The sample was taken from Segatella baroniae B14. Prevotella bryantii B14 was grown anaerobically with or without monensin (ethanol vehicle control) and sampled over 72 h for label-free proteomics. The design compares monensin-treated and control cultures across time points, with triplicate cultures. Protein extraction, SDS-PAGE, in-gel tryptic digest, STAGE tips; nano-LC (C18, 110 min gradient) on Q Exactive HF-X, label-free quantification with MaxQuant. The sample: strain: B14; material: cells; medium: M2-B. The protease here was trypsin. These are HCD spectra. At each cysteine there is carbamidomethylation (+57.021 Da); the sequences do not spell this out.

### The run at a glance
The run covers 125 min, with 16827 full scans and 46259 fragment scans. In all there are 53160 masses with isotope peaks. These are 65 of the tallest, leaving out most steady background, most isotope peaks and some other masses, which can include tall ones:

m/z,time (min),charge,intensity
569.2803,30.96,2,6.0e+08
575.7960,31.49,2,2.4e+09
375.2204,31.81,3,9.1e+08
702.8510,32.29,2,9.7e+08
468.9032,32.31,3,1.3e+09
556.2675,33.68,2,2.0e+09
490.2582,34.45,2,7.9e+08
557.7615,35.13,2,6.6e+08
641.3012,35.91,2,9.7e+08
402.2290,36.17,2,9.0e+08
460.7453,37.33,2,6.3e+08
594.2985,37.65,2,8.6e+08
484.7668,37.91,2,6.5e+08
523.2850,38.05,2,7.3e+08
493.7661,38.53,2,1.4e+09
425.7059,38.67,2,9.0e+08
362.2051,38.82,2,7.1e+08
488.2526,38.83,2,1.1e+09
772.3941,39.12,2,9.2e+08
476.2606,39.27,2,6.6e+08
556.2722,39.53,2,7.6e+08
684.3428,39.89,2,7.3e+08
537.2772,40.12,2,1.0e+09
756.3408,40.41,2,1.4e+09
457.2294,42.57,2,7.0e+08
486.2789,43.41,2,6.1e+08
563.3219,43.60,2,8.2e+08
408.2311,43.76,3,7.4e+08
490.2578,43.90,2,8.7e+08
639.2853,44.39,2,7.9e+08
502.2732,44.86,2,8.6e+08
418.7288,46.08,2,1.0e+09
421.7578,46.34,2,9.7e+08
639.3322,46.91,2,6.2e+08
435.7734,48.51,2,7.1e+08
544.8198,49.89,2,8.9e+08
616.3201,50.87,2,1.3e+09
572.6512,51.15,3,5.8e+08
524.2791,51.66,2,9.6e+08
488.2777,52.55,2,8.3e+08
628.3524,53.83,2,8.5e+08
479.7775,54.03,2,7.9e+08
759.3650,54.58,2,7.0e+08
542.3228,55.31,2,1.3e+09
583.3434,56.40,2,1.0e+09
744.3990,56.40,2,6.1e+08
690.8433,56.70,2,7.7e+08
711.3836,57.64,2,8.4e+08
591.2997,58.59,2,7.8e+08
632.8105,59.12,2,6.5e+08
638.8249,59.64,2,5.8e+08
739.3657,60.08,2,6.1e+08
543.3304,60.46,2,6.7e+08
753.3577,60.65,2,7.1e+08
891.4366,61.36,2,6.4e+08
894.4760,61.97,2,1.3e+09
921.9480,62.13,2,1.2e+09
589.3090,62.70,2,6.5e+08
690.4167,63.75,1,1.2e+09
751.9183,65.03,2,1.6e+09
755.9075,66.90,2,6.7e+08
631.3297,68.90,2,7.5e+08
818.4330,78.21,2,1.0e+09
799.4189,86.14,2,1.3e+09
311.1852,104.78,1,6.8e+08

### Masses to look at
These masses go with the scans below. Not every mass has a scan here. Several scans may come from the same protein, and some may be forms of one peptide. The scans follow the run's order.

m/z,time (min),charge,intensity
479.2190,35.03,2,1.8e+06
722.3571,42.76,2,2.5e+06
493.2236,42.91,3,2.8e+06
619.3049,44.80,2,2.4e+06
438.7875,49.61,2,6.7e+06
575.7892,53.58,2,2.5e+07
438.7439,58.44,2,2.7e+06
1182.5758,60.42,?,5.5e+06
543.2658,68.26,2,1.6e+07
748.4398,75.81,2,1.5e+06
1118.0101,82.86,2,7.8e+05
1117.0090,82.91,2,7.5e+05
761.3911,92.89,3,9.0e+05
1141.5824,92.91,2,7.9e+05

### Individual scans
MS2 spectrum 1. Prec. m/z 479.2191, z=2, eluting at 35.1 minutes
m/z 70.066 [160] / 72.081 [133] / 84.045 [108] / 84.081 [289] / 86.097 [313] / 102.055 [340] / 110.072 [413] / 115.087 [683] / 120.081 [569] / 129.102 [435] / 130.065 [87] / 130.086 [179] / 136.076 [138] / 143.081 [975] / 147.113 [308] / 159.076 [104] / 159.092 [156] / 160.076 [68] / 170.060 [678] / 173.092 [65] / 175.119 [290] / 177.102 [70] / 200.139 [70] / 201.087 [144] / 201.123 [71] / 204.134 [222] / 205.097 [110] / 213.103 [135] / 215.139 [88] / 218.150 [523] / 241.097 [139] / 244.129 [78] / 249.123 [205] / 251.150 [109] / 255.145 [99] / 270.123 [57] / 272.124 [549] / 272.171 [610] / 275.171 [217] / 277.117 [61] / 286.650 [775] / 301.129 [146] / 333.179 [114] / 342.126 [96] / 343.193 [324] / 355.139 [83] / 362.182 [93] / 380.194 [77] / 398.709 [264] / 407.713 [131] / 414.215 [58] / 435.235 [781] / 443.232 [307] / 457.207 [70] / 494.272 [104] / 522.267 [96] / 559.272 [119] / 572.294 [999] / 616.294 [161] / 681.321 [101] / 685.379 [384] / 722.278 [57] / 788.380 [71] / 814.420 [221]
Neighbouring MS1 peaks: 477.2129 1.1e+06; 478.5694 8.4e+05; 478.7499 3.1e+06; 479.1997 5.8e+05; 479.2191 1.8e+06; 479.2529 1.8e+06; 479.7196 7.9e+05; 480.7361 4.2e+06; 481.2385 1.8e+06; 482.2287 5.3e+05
Possible identities: {"FENYADAK": "probable, 90%"}
Protein: UDP-N-acetylmuramoylalanine--D-glutamate ligase (murD, D8DU97, Segatella baroniae)
Fragment assignments: 84.045 [E-18 immonium], 84.081 [K-17 immonium], 102.055 [E immonium], 120.081 [F immonium], 129.102 [y1-18], 130.086 [y1-17], 136.076 [Y immonium], 147.113 [y1], 200.139 [y2-18], 201.123 [y2-17], 218.150 [y2], 249.123 [a2], 277.117 [b2], 333.179 [y3], 681.321 [y6], 722.278 [b6-18]
Probably co-isolated: AAELHYPR [z=2] - 143.081 [b2], 175.119 [y1], 272.124 [b3], 272.171 [y2], 435.235 [y3], 522.267 [b5], 572.294 [y4], 685.379 [y5], 814.420 [y6]

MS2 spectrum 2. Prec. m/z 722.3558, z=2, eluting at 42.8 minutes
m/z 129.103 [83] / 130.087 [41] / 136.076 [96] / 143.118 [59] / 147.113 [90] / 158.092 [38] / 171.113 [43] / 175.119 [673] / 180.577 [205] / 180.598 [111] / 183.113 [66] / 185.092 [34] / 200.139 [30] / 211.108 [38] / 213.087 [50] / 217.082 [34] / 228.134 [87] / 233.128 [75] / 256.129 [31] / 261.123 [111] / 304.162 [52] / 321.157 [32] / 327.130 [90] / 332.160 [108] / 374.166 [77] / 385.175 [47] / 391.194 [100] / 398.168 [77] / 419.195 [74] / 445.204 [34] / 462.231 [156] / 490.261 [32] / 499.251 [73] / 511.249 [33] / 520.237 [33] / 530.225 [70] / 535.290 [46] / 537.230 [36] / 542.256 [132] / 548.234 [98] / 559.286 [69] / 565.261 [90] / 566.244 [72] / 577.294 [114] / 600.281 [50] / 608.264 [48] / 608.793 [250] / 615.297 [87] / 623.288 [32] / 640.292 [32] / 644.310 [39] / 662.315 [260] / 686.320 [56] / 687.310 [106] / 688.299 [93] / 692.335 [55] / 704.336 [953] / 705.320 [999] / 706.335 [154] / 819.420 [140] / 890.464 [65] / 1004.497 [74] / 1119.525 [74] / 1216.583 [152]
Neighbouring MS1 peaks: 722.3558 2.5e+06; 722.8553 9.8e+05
Possible identities: {"LNPDNALESTNQK": "secure, 99%"}
Protein: MazG family protein (PBR_1980, D8DWE8, Segatella baroniae)
Fragment assignments: 129.103 [y1-18], 130.087 [y1-17], 147.113 [y1], 200.139 [a2], 211.108 [b2-17], 228.134 [b2], 327.130 [int(NPD)], 398.168 [int(PDNA)], 490.261 [y4], 511.249 [int(PDNAL)], 537.230 [b5-17], 559.286 [y5-18], 577.294 [y5], 600.281 [y11-17(2+)], 608.264 [b6-17], 608.793 [y11(2+)], 640.292 [int(PDNALE)], 706.335 [y6], 819.420 [y7], 890.464 [y8], 1004.497 [y9], 1119.525 [y10], 1216.583 [y11]

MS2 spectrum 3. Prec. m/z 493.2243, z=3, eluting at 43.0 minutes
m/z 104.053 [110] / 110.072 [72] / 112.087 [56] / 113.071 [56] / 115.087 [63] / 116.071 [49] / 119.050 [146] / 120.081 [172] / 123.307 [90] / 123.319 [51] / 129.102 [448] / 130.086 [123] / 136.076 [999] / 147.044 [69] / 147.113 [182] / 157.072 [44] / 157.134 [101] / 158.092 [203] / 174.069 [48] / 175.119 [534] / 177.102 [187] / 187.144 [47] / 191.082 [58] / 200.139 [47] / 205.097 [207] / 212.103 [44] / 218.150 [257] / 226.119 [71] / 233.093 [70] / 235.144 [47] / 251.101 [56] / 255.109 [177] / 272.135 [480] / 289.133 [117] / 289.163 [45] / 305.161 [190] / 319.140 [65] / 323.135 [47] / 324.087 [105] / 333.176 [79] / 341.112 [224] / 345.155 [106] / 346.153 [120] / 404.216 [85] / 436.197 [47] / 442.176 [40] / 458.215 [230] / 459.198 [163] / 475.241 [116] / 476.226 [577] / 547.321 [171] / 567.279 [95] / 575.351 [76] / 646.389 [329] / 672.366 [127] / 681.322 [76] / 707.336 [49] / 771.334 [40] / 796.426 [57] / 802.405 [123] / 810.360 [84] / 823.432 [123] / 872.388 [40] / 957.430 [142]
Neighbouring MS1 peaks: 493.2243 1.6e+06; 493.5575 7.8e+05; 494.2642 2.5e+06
Against scan 1, the neutral mass is about 520.23 Da heavier. The peaks in common include scan 1's y1, y2, y3 and y6.
Possible identities: {"YDNKFENYADAK": "secure, 99%"}
Protein: UDP-N-acetylmuramoylalanine--D-glutamate ligase (murD, D8DU97, Segatella baroniae)
Fragment assignments: 120.081 [F immonium], 129.102 [y1-18], 130.086 [y1-17], 136.076 [Y immonium], 147.113 [y1], 200.139 [y2-18], 218.150 [y2], 251.101 [a2], 333.176 [y3], 404.216 [y4], 567.279 [y5], 681.322 [y6], 810.360 [y7], 957.430 [y8]

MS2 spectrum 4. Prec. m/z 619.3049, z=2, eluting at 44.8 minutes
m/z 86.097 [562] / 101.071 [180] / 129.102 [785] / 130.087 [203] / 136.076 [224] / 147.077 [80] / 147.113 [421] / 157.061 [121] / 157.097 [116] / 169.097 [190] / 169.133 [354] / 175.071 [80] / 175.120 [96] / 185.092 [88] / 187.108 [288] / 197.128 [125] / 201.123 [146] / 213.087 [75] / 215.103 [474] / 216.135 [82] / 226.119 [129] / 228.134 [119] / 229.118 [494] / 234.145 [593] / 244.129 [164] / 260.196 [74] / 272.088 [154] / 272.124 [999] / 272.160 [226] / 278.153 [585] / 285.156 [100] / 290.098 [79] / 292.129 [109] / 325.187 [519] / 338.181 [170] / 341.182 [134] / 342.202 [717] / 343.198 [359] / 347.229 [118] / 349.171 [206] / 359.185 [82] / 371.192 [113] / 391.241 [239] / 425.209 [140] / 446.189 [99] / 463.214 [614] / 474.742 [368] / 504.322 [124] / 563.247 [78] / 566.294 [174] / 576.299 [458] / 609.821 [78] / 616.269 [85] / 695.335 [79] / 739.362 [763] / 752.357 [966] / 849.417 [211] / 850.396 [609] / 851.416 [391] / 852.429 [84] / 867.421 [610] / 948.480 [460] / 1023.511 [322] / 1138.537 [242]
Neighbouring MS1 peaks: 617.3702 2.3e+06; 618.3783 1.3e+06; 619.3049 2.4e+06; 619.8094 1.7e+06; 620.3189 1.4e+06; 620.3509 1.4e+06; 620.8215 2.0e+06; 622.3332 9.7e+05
Possible identities: {"VDGVQYINDSK": "secure, 99%"}
Protein: UDP-N-acetylmuramoylalanine--D-glutamate ligase (murD, D8DU97, Segatella baroniae)
Fragment assignments: 86.097 [L/I immonium], 101.071 [Q immonium], 129.102 [y1-18], 130.087 [y1-17], 136.076 [Y immonium], 147.113 [y1], 157.097 [int(GV)], 187.108 [a2], 215.103 [b2], 216.135 [y2-18], 228.134 [int(VQ)], 234.145 [y2], 244.129 [a3], 272.124 [b3], 285.156 [int(GVQ)], 292.129 [int(QY)], 343.198 [a4], 349.171 [y3], 371.192 [b4], 425.209 [y7-18(2+)], 446.189 [y4-17], 463.214 [y4], 474.742 [y8-18(2+)], 576.299 [y5], 739.362 [y6], 849.417 [y7-18], 850.396 [y7-17], 867.421 [y7], 948.480 [y8-18], 1023.511 [y9], 1138.537 [y10]

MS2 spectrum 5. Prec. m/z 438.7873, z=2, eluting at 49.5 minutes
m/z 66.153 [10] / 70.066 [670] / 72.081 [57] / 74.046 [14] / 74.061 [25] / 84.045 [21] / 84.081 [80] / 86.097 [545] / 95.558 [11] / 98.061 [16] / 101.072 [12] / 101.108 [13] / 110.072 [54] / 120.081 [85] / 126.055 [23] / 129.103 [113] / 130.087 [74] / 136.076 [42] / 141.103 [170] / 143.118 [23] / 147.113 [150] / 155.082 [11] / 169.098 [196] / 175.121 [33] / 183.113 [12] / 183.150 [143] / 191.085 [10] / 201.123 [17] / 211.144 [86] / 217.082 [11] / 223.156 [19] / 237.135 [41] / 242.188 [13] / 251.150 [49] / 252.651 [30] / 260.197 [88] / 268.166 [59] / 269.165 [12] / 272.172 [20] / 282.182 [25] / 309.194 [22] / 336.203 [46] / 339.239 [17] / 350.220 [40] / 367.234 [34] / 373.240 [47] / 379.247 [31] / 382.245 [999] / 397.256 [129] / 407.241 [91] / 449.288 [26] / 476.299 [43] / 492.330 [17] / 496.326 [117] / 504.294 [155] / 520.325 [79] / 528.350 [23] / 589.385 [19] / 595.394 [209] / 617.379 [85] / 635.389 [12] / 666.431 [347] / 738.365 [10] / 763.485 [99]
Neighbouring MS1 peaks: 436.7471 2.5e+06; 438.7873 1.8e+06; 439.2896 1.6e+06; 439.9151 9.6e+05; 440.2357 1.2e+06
Possible identities: no reliable match

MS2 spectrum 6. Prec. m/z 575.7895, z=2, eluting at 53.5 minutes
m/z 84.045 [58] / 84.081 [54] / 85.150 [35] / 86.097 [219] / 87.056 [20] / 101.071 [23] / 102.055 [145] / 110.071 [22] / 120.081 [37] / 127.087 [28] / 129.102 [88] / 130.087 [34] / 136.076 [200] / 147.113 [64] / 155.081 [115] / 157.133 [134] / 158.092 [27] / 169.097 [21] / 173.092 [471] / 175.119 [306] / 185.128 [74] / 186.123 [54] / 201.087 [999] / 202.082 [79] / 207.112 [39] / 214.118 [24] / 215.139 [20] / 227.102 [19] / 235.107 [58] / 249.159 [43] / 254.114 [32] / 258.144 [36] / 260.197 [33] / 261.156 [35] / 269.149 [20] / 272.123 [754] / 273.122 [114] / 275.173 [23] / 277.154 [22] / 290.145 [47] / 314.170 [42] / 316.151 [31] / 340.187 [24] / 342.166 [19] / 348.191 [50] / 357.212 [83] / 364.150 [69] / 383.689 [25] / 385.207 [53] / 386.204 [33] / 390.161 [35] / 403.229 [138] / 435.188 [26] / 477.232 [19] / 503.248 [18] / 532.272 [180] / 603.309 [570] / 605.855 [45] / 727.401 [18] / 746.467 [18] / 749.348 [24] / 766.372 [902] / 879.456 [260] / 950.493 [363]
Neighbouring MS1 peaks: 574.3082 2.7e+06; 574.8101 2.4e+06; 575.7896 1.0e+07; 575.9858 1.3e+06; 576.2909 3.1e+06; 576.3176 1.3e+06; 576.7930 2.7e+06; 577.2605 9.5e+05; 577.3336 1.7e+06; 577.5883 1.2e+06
Possible identities: {"AEALYAEIDR": "secure, 99%"}
Protein: Phosphoserine aminotransferase (serC, D8DWG2, Segatella baroniae)
Fragment assignments: 84.045 [E-18 immonium], 86.097 [L/I immonium], 102.055 [E immonium], 136.076 [Y immonium], 157.133 [int(AL-28)], 158.092 [y1-17], 173.092 [a2], 175.119 [y1], 185.128 [int(AL)], 201.087 [b2], 207.112 [int(YA-28)], 235.107 [int(YA)], 249.159 [int(LY-28)], 254.114 [b3-18], 272.123 [b3], 273.122 [y2-17], 277.154 [int(LY)], 290.145 [y2], 314.170 [int(EAL)], 348.191 [int(ALY)], 357.212 [a4], 364.150 [int(YAE)], 383.689 [y6(2+)], 385.207 [b4], 386.204 [y3-17], 403.229 [y3], 477.232 [int(EALY)], 532.272 [y4], 603.309 [y5], 749.348 [y6-17], 766.372 [y6], 879.456 [y7], 950.493 [y8]

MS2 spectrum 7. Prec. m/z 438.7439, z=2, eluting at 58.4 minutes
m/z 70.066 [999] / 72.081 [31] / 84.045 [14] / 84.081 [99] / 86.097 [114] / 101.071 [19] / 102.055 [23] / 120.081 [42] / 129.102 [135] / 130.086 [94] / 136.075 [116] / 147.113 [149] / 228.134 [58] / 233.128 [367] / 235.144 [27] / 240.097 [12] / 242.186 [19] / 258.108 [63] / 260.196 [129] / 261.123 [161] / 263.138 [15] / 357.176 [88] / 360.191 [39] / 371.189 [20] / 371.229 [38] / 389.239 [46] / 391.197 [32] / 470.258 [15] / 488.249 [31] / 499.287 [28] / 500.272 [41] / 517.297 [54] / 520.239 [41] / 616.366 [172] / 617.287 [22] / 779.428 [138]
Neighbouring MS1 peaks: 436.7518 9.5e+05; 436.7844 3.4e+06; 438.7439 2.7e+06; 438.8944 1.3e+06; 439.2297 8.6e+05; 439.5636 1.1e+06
Possible identities: no confident match

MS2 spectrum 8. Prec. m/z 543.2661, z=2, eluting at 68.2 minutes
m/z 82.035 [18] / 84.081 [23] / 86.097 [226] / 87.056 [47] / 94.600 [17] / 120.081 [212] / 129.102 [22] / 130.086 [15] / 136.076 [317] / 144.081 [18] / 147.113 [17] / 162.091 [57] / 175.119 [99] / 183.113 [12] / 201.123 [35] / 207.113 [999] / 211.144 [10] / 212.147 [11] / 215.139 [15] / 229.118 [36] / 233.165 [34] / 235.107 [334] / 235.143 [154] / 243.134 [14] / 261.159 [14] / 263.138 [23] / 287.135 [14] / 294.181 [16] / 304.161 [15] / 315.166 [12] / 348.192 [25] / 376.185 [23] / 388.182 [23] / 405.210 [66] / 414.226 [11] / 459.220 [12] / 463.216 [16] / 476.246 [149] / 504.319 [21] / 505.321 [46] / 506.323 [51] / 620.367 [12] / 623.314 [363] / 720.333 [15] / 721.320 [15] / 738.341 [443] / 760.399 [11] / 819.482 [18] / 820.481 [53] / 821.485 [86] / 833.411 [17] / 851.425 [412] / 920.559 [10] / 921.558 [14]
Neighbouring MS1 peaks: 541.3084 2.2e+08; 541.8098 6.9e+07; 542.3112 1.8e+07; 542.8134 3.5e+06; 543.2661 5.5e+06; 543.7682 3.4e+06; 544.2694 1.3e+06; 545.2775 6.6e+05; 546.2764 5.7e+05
Possible identities: {"SFLDFATER": "secure, 99%"}
Protein: Phosphoserine aminotransferase (serC, D8DWG2, Segatella baroniae)
Fragment assignments: 86.097 [L/I immonium], 120.081 [F immonium], 175.119 [y1], 201.123 [int(LD-28)], 207.113 [a2], 229.118 [int(LD)], 233.165 [int(FL-28)], 235.107 [b2], 261.159 [int(FL)], 287.135 [y2-17], 304.161 [y2], 348.192 [b3], 376.185 [int(FLD)], 388.182 [y3-17], 405.210 [y3], 459.220 [y4-17], 463.216 [b4], 476.246 [y4], 623.314 [y5], 720.333 [y6-18], 721.320 [y6-17], 738.341 [y6], 833.411 [y7-18], 851.425 [y7]

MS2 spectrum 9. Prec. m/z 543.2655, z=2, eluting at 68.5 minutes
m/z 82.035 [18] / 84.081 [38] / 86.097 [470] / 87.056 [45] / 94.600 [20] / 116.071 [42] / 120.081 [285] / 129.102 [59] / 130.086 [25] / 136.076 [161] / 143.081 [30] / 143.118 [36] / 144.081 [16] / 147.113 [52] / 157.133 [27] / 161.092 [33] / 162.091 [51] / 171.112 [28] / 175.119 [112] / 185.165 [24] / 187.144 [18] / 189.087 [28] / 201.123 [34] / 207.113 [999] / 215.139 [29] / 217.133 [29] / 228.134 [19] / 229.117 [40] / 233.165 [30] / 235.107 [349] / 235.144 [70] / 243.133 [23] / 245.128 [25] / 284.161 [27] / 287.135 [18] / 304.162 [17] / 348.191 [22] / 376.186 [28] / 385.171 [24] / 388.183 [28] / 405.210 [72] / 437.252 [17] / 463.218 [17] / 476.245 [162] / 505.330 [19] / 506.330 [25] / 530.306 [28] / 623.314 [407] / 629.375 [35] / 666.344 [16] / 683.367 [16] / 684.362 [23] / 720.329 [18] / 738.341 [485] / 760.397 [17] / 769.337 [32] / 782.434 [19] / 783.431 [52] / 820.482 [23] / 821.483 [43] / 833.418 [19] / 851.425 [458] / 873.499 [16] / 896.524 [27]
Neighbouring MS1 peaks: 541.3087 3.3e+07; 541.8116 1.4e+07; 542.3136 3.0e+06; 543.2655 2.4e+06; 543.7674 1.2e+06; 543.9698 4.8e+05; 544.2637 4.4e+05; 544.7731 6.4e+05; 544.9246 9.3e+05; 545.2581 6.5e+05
Same precursor as scan 8 and at about the same time. Shared peaks include scan 8's b4, y1, y2, y3, y4, y5, y6 and y7.
Possible identities: {"SFLDFATER": "secure, 99%"}
Protein: Phosphoserine aminotransferase (serC, D8DWG2, Segatella baroniae)
Fragment assignments: 86.097 [L/I immonium], 120.081 [F immonium], 175.119 [y1], 201.123 [int(LD-28)], 207.113 [a2], 229.117 [int(LD)], 235.107 [b2], 287.135 [y2-17], 304.162 [y2], 348.191 [b3], 376.186 [int(FLD)], 388.183 [y3-17], 405.210 [y3], 463.218 [b4], 476.245 [y4], 623.314 [y5], 720.329 [y6-18], 738.341 [y6], 833.418 [y7-18], 851.425 [y7]

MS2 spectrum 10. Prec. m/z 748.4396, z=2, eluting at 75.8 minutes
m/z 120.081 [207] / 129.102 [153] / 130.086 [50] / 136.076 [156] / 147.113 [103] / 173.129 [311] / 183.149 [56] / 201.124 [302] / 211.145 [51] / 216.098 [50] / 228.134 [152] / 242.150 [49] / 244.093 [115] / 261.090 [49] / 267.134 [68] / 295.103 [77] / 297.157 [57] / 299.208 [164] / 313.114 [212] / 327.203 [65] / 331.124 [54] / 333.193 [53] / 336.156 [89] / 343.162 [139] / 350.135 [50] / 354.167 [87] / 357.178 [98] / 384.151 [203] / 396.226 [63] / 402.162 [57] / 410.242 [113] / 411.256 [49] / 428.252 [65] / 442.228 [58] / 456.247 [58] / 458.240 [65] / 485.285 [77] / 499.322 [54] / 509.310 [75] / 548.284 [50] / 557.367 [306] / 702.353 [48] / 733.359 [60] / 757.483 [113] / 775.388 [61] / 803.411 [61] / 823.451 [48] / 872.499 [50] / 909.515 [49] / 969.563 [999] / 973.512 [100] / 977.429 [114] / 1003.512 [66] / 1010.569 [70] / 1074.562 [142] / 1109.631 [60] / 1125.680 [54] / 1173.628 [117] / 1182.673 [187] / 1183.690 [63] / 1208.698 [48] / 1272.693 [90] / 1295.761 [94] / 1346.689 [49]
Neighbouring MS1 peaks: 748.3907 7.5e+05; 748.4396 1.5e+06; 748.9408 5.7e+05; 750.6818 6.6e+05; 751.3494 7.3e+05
Possible identities: {"TVLGGVPDSLPSLIK": "secure, 99%"}
Protein: MazG family protein (PBR_1980, D8DWE8, Segatella baroniae)
Fragment assignments: 129.102 [y1-18], 130.086 [y1-17], 147.113 [y1], 173.129 [a2], 183.149 [int(LP-28)], 201.124 [b2], 211.145 [int(LP)], 228.134 [int(LGG)], 327.203 [int(VLGG)], 410.242 [b5-18], 428.252 [b5], 485.285 [y9(2+)], 509.310 [b6-18], 557.367 [y5], 757.483 [y7], 969.563 [y9], 1182.673 [y12], 1295.761 [y13]

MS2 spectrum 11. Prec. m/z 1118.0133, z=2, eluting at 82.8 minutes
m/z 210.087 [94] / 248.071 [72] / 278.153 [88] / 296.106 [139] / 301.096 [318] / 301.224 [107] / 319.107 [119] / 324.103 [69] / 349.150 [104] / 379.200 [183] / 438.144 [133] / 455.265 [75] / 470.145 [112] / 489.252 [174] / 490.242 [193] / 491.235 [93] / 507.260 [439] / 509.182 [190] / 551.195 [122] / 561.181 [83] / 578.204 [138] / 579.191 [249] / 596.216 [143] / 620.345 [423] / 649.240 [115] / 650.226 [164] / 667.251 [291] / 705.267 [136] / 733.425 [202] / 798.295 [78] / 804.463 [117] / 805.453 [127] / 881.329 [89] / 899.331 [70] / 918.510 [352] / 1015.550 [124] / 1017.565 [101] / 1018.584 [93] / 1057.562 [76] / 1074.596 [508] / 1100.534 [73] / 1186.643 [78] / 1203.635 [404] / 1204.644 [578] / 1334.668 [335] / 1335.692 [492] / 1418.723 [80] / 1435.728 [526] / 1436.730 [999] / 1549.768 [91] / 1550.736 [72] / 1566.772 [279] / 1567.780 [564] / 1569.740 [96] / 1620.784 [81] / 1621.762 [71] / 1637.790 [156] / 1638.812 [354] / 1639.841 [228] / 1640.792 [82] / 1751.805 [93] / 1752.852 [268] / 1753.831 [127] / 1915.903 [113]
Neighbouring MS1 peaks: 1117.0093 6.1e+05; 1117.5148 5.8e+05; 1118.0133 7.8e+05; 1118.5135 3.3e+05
Possible identities: {"ASCYNAMTMEGVNALIQTMK with an M+2 precursor": "secure, 99%"}
Protein: Phosphoserine aminotransferase (serC, D8DWG2, Segatella baroniae)
Fragment assignments: 248.071 [int(SC)], 278.153 [y2], 296.106 [int(CY-28)], 301.096 [b3-18], 319.107 [b3], 324.103 [int(CY)], 349.150 [int(YNA)], 379.200 [y3], 438.144 [int(CYN)], 489.252 [y4-18], 490.242 [y4-17], 507.260 [y4], 509.182 [int(CYNA)], 578.204 [b5-18], 579.191 [b5-17], 596.216 [b5], 620.345 [y5], 649.240 [b6-18], 650.226 [b6-17], 667.251 [b6], 733.425 [y6], 798.295 [b7], 804.463 [y7], 881.329 [b8-18], 899.331 [b8], 918.510 [y8], 1017.565 [y9], 1057.562 [y10-17], 1074.596 [y10], 1203.635 [y11], 1204.644 [y11 13C], 1334.668 [y12], 1418.723 [y13-17], 1435.728 [y13], 1436.730 [y13 13C], 1549.768 [y14-17], 1566.772 [y14], 1567.780 [y14 13C], 1620.784 [y15-17], 1637.790 [y15]

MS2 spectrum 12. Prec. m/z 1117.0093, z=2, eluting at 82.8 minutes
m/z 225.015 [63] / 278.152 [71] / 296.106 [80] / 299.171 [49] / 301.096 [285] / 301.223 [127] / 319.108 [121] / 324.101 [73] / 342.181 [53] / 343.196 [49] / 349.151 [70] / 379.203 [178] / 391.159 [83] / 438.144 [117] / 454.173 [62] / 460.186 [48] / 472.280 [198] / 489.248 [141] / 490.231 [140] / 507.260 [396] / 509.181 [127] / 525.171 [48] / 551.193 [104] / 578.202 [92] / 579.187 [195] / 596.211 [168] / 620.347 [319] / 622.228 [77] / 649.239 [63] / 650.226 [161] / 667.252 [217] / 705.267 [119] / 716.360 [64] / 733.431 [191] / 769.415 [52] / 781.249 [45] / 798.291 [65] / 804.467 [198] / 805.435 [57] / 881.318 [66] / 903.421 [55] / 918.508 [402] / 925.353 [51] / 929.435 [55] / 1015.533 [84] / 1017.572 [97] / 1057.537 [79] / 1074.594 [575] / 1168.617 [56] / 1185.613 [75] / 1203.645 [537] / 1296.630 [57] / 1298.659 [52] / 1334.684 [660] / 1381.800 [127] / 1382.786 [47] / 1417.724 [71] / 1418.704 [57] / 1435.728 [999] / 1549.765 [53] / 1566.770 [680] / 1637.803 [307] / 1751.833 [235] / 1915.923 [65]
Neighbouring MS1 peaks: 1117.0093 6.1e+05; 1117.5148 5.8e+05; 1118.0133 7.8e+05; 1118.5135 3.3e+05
Possible identities: {"ASCYNAMTMEGVNALIQTMK": "secure, 99%"}
Protein: Phosphoserine aminotransferase (serC, D8DWG2, Segatella baroniae)
Fragment assignments: 278.152 [y2], 296.106 [int(CY-28)], 299.171 [int(NAL)], 301.096 [b3-18], 319.108 [b3], 324.101 [int(CY)], 343.196 [int(IQT)], 349.151 [int(YNA)], 379.203 [y3], 438.144 [int(CYN)], 489.248 [y4-18], 490.231 [y4-17], 507.260 [y4], 509.181 [int(CYNA)], 578.202 [b5-18], 579.187 [b5-17], 596.211 [b5], 620.347 [y5], 649.239 [b6-18], 650.226 [b6-17], 667.252 [b6], 733.431 [y6], 798.291 [b7], 804.467 [y7], 881.318 [b8-18], 918.508 [y8], 1017.572 [y9], 1074.594 [y10], 1185.613 [y11-18], 1203.645 [y11], 1334.684 [y12], 1417.724 [y13-18], 1418.704 [y13-17], 1435.728 [y13], 1549.765 [y14-17], 1566.770 [y14], 1637.803 [y15], 1751.833 [y16]

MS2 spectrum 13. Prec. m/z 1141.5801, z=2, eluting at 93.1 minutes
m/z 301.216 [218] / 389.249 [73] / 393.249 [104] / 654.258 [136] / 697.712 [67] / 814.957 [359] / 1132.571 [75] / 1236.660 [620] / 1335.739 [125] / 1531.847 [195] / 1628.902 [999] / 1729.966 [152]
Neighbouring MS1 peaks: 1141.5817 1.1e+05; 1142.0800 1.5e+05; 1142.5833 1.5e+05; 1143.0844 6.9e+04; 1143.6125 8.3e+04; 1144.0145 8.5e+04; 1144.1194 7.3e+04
Possible identities: {"GSM[Oxidation]FNTPPVVPIYTLMETLR": "probable, 90%"}
Protein: Phosphoserine aminotransferase (serC, D8DWG2, Segatella baroniae)
Fragment assignments: 389.249 [y3], 393.249 [int(PPVV)], 654.258 [b6], 814.957 [y14(2+)], 1132.571 [precursor-18(2+)], 1236.660 [y10], 1335.739 [y11], 1531.847 [y13], 1628.902 [y14], 1729.966 [y15]

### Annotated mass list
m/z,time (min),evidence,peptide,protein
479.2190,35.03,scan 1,FENYADAK,murD
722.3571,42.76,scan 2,LNPDNALESTNQK,MazG family protein (D8DWE8)
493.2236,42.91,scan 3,YDNKFENYADAK,murD
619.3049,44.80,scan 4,VDGVQYINDSK,murD
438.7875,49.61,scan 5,unlabelled,-
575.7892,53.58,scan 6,AEALYAEIDR,serC
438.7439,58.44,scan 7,unlabelled,-
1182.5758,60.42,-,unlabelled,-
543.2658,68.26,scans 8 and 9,SFLDFATER,serC
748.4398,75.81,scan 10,TVLGGVPDSLPSLIK,MazG family protein (D8DWE8)
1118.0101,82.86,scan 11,ASCYNAMTMEGVNALIQTMK with an M+2 precursor,serC
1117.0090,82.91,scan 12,ASCYNAMTMEGVNALIQTMK,serC
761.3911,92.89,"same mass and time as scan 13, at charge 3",GSM[Oxidation]FNTPPVVPIYTLMETLR,serC
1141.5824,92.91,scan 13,GSM[Oxidation]FNTPPVVPIYTLMETLR,serC

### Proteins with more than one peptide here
- Scans 1, 3 and 4: 3 peptides of UDP-N-acetylmuramoylalanine--D-glutamate ligase (murD, D8DU97, Segatella baroniae). These scans cover residues 186-197 and 315-325 of its 443 residues.
- Scans 2 and 10: 2 peptides of MazG family protein (PBR_1980, D8DWE8, Segatella baroniae). These scans cover residues 162-176 and 240-252 of its 294 residues.
- Scans 6, 8, 9, 11, 12 and 13: 4 peptides of Phosphoserine aminotransferase (serC, D8DWG2, Segatella baroniae). These scans cover residues 227-246, 265-274, 306-314 and 330-349 of its 355 residues.